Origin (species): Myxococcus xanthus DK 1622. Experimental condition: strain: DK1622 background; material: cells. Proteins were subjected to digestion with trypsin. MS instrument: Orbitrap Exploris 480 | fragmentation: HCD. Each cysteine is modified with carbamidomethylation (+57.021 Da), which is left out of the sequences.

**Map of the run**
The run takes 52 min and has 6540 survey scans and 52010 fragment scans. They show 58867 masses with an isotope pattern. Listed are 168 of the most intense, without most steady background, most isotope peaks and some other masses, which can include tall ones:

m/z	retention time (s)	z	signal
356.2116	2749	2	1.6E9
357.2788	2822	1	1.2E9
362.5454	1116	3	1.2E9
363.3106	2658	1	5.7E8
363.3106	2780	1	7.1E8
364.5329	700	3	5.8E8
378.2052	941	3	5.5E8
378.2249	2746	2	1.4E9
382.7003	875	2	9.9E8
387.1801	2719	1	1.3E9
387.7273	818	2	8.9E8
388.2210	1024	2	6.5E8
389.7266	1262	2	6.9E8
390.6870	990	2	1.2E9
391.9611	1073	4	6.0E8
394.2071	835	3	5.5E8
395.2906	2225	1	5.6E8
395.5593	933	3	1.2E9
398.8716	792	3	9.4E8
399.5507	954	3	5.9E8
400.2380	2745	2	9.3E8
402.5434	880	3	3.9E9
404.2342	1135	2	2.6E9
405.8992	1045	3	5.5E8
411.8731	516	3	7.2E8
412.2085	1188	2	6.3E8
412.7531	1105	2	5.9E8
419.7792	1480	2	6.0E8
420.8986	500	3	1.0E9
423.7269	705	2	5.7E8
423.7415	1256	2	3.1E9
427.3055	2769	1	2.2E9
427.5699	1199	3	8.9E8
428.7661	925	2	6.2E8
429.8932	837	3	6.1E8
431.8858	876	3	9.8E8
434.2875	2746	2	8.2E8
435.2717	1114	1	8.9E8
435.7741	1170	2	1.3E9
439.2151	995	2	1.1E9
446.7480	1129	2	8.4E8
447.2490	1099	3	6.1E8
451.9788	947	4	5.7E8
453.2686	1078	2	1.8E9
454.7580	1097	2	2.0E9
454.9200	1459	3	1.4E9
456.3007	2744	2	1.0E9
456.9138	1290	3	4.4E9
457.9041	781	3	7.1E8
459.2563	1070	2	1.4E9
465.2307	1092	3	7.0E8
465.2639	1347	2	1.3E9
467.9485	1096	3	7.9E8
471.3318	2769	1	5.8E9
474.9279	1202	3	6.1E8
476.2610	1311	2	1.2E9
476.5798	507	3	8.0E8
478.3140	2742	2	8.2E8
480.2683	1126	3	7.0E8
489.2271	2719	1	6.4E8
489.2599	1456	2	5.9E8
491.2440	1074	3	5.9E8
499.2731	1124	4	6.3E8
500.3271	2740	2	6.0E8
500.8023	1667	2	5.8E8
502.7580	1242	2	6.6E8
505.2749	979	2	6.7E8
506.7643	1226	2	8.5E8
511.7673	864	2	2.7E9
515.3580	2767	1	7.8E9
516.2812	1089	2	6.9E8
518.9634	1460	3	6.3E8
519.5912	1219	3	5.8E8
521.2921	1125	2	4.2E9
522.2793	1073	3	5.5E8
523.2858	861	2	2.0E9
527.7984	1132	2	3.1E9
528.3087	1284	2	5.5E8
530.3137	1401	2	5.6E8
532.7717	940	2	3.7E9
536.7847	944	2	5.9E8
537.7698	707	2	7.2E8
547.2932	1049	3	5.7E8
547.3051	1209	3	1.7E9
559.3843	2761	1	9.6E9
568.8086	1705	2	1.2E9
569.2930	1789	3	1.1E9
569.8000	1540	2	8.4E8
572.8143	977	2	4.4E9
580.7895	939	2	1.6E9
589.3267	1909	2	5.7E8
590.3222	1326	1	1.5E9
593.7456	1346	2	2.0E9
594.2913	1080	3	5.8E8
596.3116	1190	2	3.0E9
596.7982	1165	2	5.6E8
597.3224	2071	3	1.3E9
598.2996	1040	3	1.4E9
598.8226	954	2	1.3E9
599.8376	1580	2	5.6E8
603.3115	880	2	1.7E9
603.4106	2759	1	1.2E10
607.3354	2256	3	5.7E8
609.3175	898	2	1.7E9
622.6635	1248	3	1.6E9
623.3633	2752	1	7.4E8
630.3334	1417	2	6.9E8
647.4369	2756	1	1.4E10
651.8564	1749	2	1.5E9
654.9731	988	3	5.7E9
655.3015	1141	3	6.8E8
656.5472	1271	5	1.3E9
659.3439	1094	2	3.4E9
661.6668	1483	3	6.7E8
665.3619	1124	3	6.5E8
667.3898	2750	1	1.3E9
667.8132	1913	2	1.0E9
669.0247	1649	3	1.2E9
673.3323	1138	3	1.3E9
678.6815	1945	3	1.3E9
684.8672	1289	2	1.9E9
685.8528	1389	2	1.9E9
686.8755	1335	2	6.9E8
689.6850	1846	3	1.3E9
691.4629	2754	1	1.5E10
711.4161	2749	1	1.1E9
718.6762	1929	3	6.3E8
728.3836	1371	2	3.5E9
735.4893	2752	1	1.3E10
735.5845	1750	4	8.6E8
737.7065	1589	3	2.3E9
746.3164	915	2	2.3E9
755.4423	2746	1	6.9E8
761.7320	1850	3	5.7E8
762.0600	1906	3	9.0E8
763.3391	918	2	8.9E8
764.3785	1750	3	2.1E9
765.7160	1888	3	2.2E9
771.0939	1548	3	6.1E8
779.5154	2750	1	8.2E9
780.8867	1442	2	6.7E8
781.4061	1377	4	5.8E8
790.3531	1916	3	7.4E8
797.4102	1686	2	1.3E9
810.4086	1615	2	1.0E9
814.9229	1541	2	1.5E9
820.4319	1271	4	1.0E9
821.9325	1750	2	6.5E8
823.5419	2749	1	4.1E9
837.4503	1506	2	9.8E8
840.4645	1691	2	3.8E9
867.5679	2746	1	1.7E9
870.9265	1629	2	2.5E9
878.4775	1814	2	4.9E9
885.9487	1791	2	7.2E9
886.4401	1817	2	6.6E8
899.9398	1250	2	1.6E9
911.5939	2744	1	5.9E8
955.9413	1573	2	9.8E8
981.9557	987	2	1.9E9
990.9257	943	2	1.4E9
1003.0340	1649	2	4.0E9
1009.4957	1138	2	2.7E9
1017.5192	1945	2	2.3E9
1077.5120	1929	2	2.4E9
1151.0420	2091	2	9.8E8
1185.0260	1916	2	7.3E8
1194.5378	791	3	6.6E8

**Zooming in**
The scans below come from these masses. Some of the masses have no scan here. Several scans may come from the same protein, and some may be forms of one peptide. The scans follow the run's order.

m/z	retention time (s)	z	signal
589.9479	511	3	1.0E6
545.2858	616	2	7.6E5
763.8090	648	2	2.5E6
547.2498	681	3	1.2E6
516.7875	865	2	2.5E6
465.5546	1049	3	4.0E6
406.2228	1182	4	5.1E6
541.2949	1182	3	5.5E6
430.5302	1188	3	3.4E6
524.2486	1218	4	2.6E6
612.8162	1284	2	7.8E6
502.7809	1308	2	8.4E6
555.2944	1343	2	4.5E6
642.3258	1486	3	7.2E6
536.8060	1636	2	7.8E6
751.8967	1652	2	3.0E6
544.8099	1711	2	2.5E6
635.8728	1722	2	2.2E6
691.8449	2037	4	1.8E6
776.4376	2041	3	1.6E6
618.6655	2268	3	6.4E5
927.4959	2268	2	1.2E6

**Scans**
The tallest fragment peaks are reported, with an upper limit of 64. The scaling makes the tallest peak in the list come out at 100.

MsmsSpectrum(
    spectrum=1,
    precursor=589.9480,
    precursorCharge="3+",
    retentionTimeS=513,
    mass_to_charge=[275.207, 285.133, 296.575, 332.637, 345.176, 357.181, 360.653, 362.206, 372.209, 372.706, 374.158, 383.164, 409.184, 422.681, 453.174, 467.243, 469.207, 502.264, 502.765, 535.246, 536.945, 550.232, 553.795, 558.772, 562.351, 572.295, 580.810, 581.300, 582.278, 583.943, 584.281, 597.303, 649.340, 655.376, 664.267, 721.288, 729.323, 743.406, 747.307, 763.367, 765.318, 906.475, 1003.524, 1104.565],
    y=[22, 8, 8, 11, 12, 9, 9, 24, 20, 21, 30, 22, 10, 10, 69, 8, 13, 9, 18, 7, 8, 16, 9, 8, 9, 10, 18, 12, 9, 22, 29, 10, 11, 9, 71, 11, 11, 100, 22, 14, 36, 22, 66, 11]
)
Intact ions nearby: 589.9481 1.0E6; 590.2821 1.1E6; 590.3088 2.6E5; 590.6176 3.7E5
Sequence: HAEDPNTPYPNAADKK (high, 90%)
Peak identities:
  275.21 y2
  332.64 b6^2+
  372.21 y7^2+
  374.16 b7-H2O^2+
  383.16 b7^2+
  422.68 b8-H2O^2+
  453.17 b4
  469.21 PNAAD internal
  502.26 y9^2+
  550.23 b5
  583.94 precursor-H2O^3+
  584.28 precursor-NH3^3+
  597.30 PNAADK internal
  649.34 y12-H2O^2+
  664.27 b6
  743.41 y7
  747.31 b14^2+
  765.32 b7
  906.48 y8
  1003.52 y9
  1104.57 y10

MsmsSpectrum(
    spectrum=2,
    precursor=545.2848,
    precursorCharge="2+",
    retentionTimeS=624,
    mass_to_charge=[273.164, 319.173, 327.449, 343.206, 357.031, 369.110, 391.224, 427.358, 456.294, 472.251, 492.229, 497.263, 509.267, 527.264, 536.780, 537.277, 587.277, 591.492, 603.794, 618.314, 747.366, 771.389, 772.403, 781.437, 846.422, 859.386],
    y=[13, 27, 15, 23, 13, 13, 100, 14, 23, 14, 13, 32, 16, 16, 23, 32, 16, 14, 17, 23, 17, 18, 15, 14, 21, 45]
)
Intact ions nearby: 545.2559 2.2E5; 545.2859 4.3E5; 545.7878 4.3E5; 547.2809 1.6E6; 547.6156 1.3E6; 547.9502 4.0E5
Sequence: RSVEDSLQR (low, 60%) / SRLDAVEGSR (very low, 10%) / another sequence or form (very low, 30%)
Different peptides fit this precursor.
Peak identities (top candidate):
  343.21 b3
  472.25 b4
  536.78 precursor-NH3^2+
  587.28 b5
  618.31 y5
  747.37 y6
  846.42 y7

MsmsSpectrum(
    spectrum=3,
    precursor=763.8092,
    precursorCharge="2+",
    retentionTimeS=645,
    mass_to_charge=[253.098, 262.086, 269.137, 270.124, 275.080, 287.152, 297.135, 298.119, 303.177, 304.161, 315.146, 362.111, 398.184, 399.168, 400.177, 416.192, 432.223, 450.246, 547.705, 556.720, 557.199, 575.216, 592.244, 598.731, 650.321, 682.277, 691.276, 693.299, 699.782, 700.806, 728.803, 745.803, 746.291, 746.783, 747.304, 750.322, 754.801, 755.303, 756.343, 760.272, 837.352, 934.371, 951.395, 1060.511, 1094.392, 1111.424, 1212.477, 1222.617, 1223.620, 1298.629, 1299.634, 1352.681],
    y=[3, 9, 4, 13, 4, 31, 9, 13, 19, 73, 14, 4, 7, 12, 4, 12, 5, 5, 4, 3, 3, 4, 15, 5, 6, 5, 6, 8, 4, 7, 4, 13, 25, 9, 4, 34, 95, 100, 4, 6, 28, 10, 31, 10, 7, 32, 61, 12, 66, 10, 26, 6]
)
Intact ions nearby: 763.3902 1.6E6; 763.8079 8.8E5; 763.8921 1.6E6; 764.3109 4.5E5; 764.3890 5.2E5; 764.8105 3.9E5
Sequence: QWTCNSGTCEQR (very high, 99%)
Peak identities:
  262.09 TC internal
  275.08 CN internal
  287.15 a2
  297.14 b2-H2O
  298.12 b2-NH3
  303.18 y2
  315.15 b2
  362.11 CNS internal
  398.18 b3-H2O
  399.17 b3-NH3
  416.19 b3
  432.22 y3
  547.71 y9-NH3^2+
  592.24 y4
  691.28 y11-NH3^2+
  693.30 y5
  699.78 y11^2+
  750.32 y6
  754.80 precursor-H2O^2+
  755.30 precursor-NH3^2+
  760.27 b6-NH3
  837.35 y7
  934.37 y8-NH3
  951.40 y8
  1094.39 y9-NH3
  1111.42 y9
  1212.48 y10

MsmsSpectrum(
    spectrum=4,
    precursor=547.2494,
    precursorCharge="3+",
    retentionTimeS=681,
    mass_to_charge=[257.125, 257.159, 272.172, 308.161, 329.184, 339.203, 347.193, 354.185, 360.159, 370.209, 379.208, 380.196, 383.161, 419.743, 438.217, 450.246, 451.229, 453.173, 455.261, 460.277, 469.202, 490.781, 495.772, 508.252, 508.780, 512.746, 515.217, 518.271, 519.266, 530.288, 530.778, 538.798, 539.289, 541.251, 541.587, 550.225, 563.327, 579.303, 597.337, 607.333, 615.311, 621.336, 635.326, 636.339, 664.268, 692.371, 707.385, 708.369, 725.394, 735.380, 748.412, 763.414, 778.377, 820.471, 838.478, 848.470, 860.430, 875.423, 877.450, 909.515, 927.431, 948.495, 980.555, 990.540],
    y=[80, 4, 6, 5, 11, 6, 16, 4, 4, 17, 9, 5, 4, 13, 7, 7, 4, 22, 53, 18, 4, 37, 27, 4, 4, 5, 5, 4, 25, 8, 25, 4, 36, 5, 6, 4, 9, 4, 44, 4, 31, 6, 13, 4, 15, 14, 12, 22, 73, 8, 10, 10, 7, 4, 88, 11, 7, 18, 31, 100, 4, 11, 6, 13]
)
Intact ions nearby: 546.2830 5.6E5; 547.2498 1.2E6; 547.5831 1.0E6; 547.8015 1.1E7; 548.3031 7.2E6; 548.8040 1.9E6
Against scan 1, the neutral mass is about 128.10 Da lighter. Recurring here: that scan's b4, b5, b6 and b7^2+. Moved by the same mass, divided by the ion's charge: scan 1's y7 to 615.31 (y6 here), y7^2+ to 308.16 (y6^2+ here), y8 to 778.38 (y7 here), y9 to 875.42 (y8 here), y9^2+ to 438.22 (y8^2+ here).
Sequence: HAEDPNTPYPNAADK (high, 90%)
Peak identities:
  308.16 y6^2+
  383.16 b7^2+
  438.22 y8^2+
  453.17 b4
  541.25 precursor-H2O^3+
  541.59 precursor-H2O^3+ isotope
  550.23 b5
  615.31 y6
  664.27 b6
  778.38 y7
  875.42 y8
Further peaks fit a co-eluting peptide: NAAIQHIEAK (2+, m/z 547.80): b3 257.13, y3 347.19, b4 370.21, y4 460.28, y5 597.34, b6 635.33, y6 725.39, b7 748.41, y7 838.48, b8 877.45, y8 909.52, b9 948.50, y9 980.56

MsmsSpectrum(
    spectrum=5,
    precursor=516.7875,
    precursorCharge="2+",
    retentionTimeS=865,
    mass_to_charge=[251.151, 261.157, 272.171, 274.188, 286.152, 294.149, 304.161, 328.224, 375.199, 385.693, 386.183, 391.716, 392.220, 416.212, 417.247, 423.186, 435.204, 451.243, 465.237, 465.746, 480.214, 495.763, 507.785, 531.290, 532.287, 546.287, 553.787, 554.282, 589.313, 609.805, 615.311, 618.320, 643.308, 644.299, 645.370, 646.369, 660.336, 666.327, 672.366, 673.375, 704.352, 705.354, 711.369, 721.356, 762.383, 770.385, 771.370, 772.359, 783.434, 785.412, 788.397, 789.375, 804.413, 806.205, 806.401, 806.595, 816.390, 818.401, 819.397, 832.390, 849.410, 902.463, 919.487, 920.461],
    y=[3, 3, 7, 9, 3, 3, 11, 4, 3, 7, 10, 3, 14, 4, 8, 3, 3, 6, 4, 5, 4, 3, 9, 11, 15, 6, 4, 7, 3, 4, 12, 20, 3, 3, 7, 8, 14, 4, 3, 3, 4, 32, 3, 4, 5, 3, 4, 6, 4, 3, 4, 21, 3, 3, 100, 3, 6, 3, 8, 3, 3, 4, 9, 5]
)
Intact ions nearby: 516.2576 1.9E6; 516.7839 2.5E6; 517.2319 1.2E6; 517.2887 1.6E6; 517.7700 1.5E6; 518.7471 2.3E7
Sequence: LLTSSGAEVR (very high, 99%)
Peak identities:
  274.19 y2
  328.22 b3
  451.24 y9-H2O^2+
  507.79 precursor-H2O^2+
  531.29 y5
  618.32 y6
  705.35 y7
  788.40 y8-H2O
  789.38 y8-NH3
  806.40 y8
  902.46 y9-NH3
  919.49 y9

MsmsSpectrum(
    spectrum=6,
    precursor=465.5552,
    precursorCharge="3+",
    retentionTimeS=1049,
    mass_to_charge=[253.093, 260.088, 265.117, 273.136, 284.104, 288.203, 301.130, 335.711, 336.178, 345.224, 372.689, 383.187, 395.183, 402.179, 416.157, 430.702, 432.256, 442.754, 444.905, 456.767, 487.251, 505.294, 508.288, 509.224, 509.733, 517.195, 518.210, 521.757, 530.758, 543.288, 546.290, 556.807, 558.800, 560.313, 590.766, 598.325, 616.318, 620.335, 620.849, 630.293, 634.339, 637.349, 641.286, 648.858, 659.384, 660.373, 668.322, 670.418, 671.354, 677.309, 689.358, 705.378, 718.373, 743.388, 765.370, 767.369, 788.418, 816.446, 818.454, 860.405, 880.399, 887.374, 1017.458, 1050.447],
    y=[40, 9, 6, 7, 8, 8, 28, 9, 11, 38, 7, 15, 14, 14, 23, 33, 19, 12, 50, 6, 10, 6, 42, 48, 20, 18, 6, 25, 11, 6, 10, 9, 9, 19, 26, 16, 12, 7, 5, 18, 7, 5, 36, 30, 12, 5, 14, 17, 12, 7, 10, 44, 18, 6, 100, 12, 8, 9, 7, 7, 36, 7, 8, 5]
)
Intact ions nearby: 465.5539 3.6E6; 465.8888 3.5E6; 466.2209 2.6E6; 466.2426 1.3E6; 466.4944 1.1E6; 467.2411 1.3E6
Sequence: LTYHDPCYLGR (very high, 99%)
Peak identities:
  345.22 y3
  383.19 y6^2+
  402.18 TYH internal
  416.16 YHD internal
  508.29 y4
  590.77 y9^2+
  630.29 b5
  641.29 y10^2+
  668.32 y5
  765.37 y6
  880.40 y7
  887.37 b7
  1017.46 y8
  1050.45 b8
Further peaks fit a co-eluting peptide: HLGHQSEALSIEQGSLR (4+, m/z 466.24): y2 288.20, y4 432.26, y5 560.31, y6 689.36, b8 860.41

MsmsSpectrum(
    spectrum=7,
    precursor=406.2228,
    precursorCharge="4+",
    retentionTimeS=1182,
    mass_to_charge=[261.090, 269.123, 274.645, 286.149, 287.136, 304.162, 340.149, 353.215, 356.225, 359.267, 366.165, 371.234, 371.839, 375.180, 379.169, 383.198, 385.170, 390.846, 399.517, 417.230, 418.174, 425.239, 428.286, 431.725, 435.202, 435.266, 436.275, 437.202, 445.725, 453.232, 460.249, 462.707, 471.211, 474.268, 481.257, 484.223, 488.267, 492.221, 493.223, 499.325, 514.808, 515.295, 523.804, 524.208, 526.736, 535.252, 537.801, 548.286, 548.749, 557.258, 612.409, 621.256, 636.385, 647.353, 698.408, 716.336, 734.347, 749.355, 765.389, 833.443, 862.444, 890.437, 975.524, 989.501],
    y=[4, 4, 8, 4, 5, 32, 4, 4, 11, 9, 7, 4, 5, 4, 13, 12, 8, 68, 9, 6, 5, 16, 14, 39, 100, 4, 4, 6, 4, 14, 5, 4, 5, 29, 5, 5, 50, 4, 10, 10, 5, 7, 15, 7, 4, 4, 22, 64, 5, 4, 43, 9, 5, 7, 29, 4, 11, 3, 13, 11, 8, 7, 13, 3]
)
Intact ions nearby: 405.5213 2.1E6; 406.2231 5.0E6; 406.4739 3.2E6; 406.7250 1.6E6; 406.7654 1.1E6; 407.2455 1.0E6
Sequence: LKEGAHEPLVLMER (very high, 99%)
Peak identities:
  261.09 ME internal
  274.65 y4^2+
  286.15 y2-H2O
  287.14 y2-NH3
  304.16 y2
  353.22 b3-H2O
  383.20 b7^2+
  418.17 y3-NH3
  431.73 b8^2+
  435.20 y3
  488.27 b9^2+
  537.80 b10^2+
  548.29 y4
  647.35 y5
  765.39 b7
  862.44 b8
  975.52 b9

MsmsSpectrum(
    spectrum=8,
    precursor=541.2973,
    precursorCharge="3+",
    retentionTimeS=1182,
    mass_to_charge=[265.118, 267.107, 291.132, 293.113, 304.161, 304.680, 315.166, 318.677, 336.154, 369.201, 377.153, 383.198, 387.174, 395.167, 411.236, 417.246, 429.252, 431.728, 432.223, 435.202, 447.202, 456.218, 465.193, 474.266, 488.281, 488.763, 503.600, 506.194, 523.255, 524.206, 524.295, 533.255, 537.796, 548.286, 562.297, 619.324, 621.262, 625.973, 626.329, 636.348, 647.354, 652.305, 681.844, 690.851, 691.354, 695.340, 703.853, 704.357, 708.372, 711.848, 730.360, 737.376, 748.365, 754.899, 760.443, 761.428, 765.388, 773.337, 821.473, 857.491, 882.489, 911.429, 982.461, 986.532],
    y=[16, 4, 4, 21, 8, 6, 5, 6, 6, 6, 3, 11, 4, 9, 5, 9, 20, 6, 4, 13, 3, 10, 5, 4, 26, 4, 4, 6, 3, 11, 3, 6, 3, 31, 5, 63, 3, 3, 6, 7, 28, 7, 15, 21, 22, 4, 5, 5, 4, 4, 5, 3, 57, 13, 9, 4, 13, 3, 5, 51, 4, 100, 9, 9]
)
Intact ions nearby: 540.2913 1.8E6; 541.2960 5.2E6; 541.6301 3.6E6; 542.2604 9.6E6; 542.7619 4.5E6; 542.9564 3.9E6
Same neutral mass as scan 7, in a different charge state and at about the same time. Shared peaks include that scan's b7, b7^2+, b8^2+, b10^2+, y2, y3, y4 and y5.
Sequence: LKEGAHEPLVLMER (very high, 99%)
Peak identities:
  267.11 HE internal
  304.16 y2
  315.17 KEG internal
  318.68 b6^2+
  383.20 b7^2+
  395.17 EGAH internal
  429.25 y7^2+
  431.73 b8^2+
  435.20 y3
  503.60 y13^3+
  537.80 b10^2+
  548.29 y4
  562.30 y9^2+
  619.32 b6-NH3
  626.33 y11^2+
  636.35 b6
  647.35 y5
  681.84 y12-H2O^2+
  690.85 y12^2+
  691.35 y12^2+ isotope
  748.37 b7-NH3
  754.90 y13^2+
  760.44 y6
  765.39 b7
  857.49 y7
  986.53 y8
Further peaks fit a co-eluting peptide: TAYEMALER (2+, m/z 542.26): b3 336.15, y3 417.25, y4 488.28, y7 911.43, y8 982.46

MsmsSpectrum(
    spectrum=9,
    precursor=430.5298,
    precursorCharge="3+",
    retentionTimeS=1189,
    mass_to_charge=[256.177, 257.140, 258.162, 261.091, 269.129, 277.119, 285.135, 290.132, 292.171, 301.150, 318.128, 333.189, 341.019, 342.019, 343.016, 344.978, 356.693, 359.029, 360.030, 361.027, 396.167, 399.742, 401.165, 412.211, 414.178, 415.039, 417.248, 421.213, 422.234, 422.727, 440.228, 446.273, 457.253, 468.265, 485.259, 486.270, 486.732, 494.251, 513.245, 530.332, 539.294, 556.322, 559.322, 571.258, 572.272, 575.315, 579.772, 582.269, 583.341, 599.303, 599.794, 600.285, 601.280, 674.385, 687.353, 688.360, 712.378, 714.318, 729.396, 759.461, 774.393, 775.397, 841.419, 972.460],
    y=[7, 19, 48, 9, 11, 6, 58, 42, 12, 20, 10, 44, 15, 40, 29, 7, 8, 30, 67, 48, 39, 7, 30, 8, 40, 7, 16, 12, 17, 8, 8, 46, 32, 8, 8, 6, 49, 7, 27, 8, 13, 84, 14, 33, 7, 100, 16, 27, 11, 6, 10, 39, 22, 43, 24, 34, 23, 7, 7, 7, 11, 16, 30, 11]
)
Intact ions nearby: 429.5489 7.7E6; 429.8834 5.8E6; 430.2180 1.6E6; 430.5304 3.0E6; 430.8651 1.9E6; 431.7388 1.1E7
Sequence: MWMEEHIGTR (very high, 99%)
Peak identities:
  290.13 a2
  292.17 y5^2+
  318.13 b2
  333.19 y3
  356.69 y6^2+
  412.21 y7-H2O^2+
  421.21 y7^2+
  446.27 y4
  486.73 y8^2+
  571.26 y9-NH3^2+
  579.77 y9^2+
  712.38 y6
  841.42 y7
  972.46 y8
Further peaks fit a co-eluting peptide: HFEVSMVRPNA (3+, m/z 429.55): b2 285.14, y3 301.15, b3 414.18, y4 457.25, b4 513.25, y5 556.32, y7 774.39

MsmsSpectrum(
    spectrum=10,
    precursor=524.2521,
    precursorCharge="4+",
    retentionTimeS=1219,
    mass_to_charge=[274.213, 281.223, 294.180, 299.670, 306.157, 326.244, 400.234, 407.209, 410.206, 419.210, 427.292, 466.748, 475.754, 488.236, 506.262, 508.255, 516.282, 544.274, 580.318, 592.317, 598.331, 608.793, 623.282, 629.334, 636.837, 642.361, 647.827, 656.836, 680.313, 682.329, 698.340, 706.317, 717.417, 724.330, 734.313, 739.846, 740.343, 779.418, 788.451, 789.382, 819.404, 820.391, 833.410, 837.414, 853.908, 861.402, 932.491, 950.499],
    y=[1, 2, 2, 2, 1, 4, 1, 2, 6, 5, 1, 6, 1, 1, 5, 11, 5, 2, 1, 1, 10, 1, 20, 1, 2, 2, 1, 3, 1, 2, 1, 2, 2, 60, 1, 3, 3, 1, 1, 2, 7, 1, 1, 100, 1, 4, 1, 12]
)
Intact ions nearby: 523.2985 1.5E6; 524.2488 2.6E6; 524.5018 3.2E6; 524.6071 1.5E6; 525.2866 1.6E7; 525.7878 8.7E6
Sequence: MGTVQVDFEGNHHGPLEAR (high, 90%)
Peak identities:
  306.16 y8^3+
  544.27 y10^2+
  608.79 y11^2+
  642.36 y6
  682.33 y12^2+
  739.85 y13^2+
  740.34 y13^2+ isotope
  779.42 y7
  789.38 y14^2+

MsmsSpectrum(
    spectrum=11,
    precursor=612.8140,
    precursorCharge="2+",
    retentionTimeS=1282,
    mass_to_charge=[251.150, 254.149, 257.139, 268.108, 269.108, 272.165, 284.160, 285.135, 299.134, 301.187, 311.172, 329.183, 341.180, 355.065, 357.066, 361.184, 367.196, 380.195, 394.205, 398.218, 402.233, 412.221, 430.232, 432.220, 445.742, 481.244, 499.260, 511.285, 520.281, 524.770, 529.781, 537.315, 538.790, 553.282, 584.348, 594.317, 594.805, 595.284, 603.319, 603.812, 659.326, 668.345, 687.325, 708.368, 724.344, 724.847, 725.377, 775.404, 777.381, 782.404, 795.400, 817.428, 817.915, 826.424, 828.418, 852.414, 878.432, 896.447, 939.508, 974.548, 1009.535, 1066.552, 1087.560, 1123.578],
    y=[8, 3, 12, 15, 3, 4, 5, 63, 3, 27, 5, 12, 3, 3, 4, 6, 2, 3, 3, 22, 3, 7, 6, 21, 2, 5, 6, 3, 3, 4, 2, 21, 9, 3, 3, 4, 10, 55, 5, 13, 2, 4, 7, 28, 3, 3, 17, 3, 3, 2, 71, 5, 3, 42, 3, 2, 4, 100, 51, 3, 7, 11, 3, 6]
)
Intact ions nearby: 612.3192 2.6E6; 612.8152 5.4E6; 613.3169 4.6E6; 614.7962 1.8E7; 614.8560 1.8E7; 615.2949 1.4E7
Sequence: TGGLTSLYAEGR (very high, 99%)
Peak identities:
  301.19 a4
  311.17 b4-H2O
  329.18 b4
  361.18 y3
  402.23 a5
  412.22 b5-H2O
  430.23 b5
  432.22 y4
  524.77 y10-H2O^2+
  553.28 y11-H2O^2+
  595.28 y5
  603.81 precursor-H2O^2+
  708.37 y6
  775.40 b8-H2O
  795.40 y7
  878.43 y8-H2O
  896.45 y8
  1009.54 y9
  1066.55 y10
  1123.58 y11
Further peaks fit a co-eluting peptide: FHLTGMPPAPR (2+, m/z 612.32): b2 285.14, b3 398.22, y5 537.32, b6 687.33, y7 725.38, y8 826.42, y9 939.51

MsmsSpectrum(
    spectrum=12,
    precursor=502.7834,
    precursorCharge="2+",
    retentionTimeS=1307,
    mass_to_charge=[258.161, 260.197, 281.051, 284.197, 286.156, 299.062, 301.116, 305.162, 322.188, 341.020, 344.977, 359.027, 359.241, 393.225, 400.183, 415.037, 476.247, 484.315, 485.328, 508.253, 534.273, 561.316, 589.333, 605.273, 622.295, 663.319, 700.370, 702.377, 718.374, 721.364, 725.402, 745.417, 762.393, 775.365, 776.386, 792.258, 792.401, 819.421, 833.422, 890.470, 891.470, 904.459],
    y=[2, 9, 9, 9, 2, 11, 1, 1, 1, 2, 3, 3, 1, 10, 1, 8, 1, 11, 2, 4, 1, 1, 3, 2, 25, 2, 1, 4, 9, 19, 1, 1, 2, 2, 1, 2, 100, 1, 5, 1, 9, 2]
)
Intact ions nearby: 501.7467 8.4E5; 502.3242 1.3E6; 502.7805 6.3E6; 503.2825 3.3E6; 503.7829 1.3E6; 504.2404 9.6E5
Sequence: LVAVNDAFR (high, 90%)
Peak identities:
  284.20 b3
  301.12 NDA internal
  305.16 y2-NH3
  322.19 y2
  393.23 y3
  400.18 AVND internal
  508.25 y4
  605.27 y5-NH3
  622.30 y5
  721.36 y6
  792.40 y7
  891.47 y8

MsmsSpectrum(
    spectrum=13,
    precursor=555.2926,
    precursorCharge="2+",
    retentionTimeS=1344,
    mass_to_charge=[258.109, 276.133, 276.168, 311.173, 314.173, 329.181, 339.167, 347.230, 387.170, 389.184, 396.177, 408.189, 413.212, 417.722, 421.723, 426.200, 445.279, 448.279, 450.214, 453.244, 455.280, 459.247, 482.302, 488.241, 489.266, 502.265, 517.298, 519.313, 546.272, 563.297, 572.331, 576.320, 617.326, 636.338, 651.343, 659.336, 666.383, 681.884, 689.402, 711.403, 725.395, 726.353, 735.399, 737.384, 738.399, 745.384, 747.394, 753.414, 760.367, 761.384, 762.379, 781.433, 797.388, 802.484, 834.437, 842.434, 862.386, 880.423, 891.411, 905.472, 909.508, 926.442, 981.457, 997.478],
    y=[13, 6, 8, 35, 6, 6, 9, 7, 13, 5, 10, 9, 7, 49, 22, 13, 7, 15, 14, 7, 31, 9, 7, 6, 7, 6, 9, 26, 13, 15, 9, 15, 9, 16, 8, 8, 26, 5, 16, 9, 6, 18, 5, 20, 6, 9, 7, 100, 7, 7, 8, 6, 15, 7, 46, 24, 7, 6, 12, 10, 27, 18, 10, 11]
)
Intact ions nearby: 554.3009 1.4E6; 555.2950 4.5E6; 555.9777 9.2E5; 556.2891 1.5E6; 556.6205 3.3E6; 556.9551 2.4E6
Sequence: EAGVSFATLSK (high, 90%)
Peak identities:
  258.11 b3
  339.17 b4-H2O
  347.23 y3
  426.20 b5-H2O
  448.28 y4
  519.31 y5
  666.38 y6
  735.40 y7-H2O
  753.41 y7
  909.51 y9

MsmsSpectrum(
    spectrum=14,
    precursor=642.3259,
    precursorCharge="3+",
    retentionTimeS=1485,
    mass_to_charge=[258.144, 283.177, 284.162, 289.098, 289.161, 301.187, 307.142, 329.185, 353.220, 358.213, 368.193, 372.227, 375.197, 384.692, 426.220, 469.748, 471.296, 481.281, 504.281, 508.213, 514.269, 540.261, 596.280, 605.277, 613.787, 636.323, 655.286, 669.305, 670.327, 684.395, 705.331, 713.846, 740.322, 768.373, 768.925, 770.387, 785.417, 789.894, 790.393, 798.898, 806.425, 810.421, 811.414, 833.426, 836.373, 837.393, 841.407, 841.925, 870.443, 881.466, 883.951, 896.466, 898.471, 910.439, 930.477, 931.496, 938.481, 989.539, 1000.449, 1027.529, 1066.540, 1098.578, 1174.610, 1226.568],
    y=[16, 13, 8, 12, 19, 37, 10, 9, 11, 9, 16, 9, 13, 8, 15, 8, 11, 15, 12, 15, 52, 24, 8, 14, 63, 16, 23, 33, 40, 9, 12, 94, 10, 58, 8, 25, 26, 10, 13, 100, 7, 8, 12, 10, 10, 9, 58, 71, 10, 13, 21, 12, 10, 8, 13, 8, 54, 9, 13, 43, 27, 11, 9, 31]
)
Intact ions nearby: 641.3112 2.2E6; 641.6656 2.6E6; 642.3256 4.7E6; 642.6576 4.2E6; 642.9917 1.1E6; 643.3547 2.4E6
Sequence: GTGLGLSICQGIVENHGGR (very high, 99%)
Peak identities:
  258.14 GLS internal
  289.10 CQ internal
  289.16 y3
  301.19 a4
  329.19 b4
  368.19 b5-H2O
  384.69 y7^2+
  426.22 y4
  469.75 y9^2+
  481.28 b6-H2O
  540.26 y5
  605.28 y11-NH3^2+
  613.79 y11^2+
  636.32 precursor-H2O^3+
  669.31 y6
  670.33 y12^2+
  705.33 y13-NH3^2+
  713.85 y13^2+
  768.37 y7
  770.39 y14^2+
  789.89 y15-H2O^2+
  790.39 y15-NH3^2+
  798.90 y15^2+
  881.47 y8
  883.95 y17^2+
  938.48 y9
  1066.54 y10
  1226.57 y11
Further peaks fit a co-eluting peptide: KIPDSAHFPPDIDTLEK (3+, m/z 641.67): y7 833.43, b8 896.47, y8 930.48, y9 1027.53

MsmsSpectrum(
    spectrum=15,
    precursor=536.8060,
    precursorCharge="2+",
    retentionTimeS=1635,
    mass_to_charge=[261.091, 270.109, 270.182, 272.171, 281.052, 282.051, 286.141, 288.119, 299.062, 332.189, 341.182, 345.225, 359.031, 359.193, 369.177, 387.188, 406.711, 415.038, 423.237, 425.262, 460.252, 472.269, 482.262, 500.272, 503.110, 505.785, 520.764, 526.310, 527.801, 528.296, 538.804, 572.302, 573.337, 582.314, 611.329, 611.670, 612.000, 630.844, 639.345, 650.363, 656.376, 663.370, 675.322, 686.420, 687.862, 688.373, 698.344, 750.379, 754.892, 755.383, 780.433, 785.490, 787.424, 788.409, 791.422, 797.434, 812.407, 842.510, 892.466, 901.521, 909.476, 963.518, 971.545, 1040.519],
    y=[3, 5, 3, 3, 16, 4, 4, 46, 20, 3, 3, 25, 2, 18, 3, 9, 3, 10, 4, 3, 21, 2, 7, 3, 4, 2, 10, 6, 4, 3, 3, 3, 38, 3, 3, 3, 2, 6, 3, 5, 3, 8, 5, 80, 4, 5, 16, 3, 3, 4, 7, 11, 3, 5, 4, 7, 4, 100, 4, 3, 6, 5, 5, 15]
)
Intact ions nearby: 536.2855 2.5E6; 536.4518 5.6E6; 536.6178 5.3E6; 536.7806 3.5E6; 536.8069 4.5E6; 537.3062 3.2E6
Sequence: TEGVLLDLGR (very high, 99%)
Peak identities:
  270.11 b3-H2O
  270.18 GVL internal
  286.14 EGV internal
  288.12 b3
  345.23 y3
  359.19 a4
  369.18 b4-H2O
  387.19 b4
  460.25 y4
  482.26 b5-H2O
  500.27 b5
  527.80 precursor-H2O^2+
  528.30 precursor-NH3^2+
  573.34 y5
  686.42 y6
  785.49 y7
  842.51 y8
  971.55 y9
Further peaks fit a co-eluting peptide: MENRPLALDMPLSELKNPSIATQHTLHR (6+, m/z 536.28): b2 261.09, y3 425.26, y4 526.31, y5 663.37, y6 791.42, b7 812.41, y8 963.52, b9 1040.52

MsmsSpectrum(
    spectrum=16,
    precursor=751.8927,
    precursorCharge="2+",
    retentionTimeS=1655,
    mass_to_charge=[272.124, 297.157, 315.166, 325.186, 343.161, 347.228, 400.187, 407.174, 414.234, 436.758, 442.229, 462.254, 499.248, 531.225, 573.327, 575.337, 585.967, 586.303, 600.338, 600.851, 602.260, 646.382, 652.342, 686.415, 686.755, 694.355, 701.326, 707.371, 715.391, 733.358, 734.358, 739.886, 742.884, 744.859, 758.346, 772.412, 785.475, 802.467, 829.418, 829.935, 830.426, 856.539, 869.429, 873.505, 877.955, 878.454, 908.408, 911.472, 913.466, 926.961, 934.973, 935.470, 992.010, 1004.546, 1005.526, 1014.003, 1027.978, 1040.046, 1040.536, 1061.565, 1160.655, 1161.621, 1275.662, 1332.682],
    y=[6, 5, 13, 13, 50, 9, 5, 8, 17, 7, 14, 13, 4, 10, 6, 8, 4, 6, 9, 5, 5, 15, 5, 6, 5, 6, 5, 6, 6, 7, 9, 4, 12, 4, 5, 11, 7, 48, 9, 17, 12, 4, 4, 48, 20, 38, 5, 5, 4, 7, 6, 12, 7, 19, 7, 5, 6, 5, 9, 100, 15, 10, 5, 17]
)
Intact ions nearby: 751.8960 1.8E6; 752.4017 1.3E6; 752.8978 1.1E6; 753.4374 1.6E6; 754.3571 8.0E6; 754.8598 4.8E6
Sequence: VAGDVGMAGVAIDSIK (high, 90%)
Peak identities:
  272.12 GDV internal
  315.17 a4
  343.16 b4
  347.23 y3
  414.23 a5
  442.23 b5
  462.25 y4
  499.25 b6
  575.34 y5
  646.38 y6
  701.33 b8
  742.88 precursor-H2O^2+
  758.35 b9
  802.47 y8
  873.51 y9
  1004.55 y10
  1061.57 y11
  1275.66 y13
  1332.68 y14

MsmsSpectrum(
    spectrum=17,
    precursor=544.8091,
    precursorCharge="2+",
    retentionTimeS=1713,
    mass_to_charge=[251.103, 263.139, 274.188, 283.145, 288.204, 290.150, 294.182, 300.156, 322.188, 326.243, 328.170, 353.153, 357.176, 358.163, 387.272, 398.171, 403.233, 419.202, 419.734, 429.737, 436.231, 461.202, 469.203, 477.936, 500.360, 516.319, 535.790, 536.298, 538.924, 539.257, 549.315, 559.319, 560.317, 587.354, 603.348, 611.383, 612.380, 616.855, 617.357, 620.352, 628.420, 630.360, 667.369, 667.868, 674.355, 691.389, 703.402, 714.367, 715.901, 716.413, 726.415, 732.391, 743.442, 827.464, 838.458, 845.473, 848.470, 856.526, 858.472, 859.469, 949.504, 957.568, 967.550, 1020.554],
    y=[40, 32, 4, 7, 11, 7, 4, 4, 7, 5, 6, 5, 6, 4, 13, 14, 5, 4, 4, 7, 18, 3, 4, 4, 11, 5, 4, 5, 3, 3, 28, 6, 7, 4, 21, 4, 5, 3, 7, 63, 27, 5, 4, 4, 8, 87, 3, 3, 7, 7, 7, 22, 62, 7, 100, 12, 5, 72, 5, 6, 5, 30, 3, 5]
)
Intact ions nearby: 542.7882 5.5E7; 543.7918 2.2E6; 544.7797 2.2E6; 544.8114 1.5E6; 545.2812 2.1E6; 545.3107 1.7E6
Sequence: MTLDQIVIR (very high, 99%)
Peak identities:
  288.20 y2
  326.24 IVI internal
  328.17 b3-H2O
  357.18 LDQ internal
  387.27 y3
  461.20 b4
  500.36 y4
  536.30 precursor-NH3^2+
  611.38 y5-NH3
  628.42 y5
  726.42 y6-NH3
  743.44 y6
  856.53 y7
  957.57 y8
Further peaks fit a co-eluting peptide: DELESLLDR (2+, m/z 545.27): b3 358.16, y3 403.23, y5 603.35, y6 732.39, y7 845.47

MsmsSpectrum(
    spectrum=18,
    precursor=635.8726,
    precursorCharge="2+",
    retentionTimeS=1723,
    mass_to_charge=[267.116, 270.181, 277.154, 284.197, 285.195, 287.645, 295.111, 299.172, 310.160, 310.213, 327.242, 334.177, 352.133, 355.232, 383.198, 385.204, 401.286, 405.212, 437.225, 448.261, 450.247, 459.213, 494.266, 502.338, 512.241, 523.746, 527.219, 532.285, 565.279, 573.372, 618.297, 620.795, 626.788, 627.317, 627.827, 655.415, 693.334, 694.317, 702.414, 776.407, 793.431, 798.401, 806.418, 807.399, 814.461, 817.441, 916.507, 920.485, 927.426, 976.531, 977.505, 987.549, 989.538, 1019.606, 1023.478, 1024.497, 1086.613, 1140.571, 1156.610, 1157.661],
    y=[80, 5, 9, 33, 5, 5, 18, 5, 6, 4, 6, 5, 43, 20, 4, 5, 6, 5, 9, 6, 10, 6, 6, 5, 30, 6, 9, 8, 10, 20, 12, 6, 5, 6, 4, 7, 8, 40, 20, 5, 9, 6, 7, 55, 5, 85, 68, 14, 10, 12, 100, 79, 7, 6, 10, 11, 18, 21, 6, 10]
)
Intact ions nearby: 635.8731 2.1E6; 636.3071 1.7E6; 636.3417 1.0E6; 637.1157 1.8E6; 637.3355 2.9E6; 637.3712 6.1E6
Sequence: LAVAVDEATLLR (very high, 99%)
Peak identities:
  270.18 VAV internal
  284.20 b3
  355.23 b4
  401.29 y3
  450.25 y8-NH3^2+
  502.34 y4
  573.37 y5
  702.41 y6
  817.44 y7
  916.51 y8
  987.55 y9
  1086.61 y10
  1157.66 y11

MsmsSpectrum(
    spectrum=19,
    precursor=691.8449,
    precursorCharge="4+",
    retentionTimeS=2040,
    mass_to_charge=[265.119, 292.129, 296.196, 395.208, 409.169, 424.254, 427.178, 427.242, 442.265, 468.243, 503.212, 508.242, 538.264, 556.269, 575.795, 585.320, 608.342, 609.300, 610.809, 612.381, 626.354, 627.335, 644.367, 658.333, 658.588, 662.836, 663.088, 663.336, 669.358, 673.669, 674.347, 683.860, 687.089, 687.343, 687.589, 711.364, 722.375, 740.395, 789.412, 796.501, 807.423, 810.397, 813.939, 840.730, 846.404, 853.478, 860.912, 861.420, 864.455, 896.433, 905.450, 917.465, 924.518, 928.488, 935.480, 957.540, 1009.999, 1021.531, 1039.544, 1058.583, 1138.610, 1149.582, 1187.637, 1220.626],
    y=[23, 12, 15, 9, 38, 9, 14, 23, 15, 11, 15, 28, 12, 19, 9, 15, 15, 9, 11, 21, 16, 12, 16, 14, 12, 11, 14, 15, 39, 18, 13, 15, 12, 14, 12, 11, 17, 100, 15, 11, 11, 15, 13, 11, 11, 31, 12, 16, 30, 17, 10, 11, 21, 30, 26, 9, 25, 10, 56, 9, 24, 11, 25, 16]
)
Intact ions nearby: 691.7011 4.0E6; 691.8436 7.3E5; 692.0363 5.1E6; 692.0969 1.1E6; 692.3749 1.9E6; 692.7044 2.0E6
Sequence: no peptide assigned

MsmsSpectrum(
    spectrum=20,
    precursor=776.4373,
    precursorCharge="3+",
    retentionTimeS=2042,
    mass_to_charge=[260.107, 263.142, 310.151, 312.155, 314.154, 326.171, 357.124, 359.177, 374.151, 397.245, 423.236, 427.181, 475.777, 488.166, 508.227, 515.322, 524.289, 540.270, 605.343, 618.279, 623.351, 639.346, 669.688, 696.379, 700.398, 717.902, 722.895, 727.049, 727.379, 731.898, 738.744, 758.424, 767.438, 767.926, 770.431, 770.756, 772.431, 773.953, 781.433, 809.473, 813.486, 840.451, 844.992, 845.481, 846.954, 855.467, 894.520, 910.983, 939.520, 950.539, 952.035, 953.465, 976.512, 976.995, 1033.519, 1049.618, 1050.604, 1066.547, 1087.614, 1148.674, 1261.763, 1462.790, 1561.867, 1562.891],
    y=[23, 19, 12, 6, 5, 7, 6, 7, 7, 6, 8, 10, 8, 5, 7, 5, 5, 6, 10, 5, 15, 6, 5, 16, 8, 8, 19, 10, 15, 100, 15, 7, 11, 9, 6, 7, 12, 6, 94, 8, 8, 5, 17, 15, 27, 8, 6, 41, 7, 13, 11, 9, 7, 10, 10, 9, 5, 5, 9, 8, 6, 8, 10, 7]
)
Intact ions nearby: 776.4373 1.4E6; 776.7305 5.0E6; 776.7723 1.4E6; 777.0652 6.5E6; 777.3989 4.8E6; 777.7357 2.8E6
Sequence: LPDVDVAAGDIIVVHINAPATVK (very high, 99%)
Peak identities:
  326.17 b3
  475.78 y9^2+
  515.32 y5
  540.27 b5
  639.35 b6
  700.40 y7
  738.74 y22^3+
  770.43 precursor-H2O^3+
  770.76 precursor-NH3^3+
  773.95 y15^2+
  809.47 y16^2+
  813.49 y8
  844.99 y17^2+
  894.52 y18^2+
  950.54 y9
  952.04 y19^2+
  953.47 b10
  1049.62 y10
  1066.55 b11
  1148.67 y11
  1261.76 y12

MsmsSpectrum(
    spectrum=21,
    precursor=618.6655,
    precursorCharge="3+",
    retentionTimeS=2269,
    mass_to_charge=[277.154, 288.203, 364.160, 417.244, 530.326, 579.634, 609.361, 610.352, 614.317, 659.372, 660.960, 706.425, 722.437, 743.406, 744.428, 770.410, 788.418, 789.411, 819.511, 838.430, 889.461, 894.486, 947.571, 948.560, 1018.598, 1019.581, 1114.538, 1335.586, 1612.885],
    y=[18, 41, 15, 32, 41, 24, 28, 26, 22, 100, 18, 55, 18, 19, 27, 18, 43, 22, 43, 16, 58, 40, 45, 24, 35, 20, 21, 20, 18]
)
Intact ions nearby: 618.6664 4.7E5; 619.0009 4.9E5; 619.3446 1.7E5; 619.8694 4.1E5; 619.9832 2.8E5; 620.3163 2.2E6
Sequence: VPIEGLLDGATEELELR (very high, 99%)
Peak identities:
  288.20 y2
  417.24 y3
  530.33 y4
  609.36 b6
  614.32 y11-H2O^2+
  659.37 y5
  722.44 b7
  770.41 y6-H2O
  788.42 y6
  889.46 y7
  894.49 b9
  1114.54 y10-H2O

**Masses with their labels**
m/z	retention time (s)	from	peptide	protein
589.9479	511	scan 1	HAEDPNTPYPNAADKK	Iron-sulfur cluster binding protein (Q1DFK7)
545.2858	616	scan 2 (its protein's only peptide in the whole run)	RSVEDSLQR (uncertain)	Oxidoreductase, aldo/keto reductase family (Q1DEF8), if the peptide is right (rests on one peptide)
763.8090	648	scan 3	QWTCNSGTCEQR	Lipoprotein (Q1CWB1)
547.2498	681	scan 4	HAEDPNTPYPNAADK	Iron-sulfur cluster binding protein (Q1DFK7)
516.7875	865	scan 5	LLTSSGAEVR	histidine kinase (Q1CX91)
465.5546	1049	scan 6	LTYHDPCYLGR	Iron-sulfur cluster binding protein (Q1DFK7)
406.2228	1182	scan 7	LKEGAHEPLVLMER	histidine kinase (Q1CX91)
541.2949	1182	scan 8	LKEGAHEPLVLMER	histidine kinase (Q1CX91)
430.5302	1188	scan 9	MWMEEHIGTR	Iron-sulfur cluster binding protein (Q1DFK7)
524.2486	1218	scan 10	MGTVQVDFEGNHHGPLEAR	DUF6484 domain-containing protein (Q1DCR2)
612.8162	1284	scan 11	TGGLTSLYAEGR	histidine kinase (Q1CX91)
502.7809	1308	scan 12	LVAVNDAFR	histidine kinase (Q1CX91)
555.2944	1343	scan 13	EAGVSFATLSK	Iron-sulfur cluster binding protein (Q1DFK7)
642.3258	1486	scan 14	GTGLGLSICQGIVENHGGR	histidine kinase (Q1CX91)
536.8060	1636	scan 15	TEGVLLDLGR	histidine kinase (Q1CX91)
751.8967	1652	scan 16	VAGDVGMAGVAIDSIK	mutB
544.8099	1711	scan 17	MTLDQIVIR	Amino acid adenyltransferase (Q1D4E3)
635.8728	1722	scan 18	LAVAVDEATLLR	DUF6484 domain-containing protein (Q1DCR2)
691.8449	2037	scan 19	no label	-
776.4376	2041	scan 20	LPDVDVAAGDIIVVHINAPATVK	Lipoprotein (Q1CWB1)
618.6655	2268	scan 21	VPIEGLLDGATEELELR	DUF6484 domain-containing protein (Q1DCR2)
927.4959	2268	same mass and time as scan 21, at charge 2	VPIEGLLDGATEELELR	DUF6484 domain-containing protein (Q1DCR2)

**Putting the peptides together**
- Scans 1, 4, 6, 9 and 13: 5 peptides of Iron-sulfur cluster binding protein (MXAN_0286, Q1DFK7). These scans cover residues 474-484, 571-581, 621-630 and 645-660 of its 735 residues.
- Scans 3 and 20: 2 peptides of Lipoprotein (MXAN_7199, Q1CWB1). These scans cover residues 44-55 and 482-504 of its 649 residues.
- Scans 5, 7, 8, 11, 12, 14 and 15: 6 peptides of histidine kinase (MXAN_6865, Q1CX91). These scans cover residues 32-40, 119-128, 165-190, 359-368 and 591-609 of its 631 residues.
- Scans 10, 18 and 21: 3 peptides of DUF6484 domain-containing protein (MXAN_1304, Q1DCR2). These scans cover residues 33-63 and 123-139 of its 178 residues.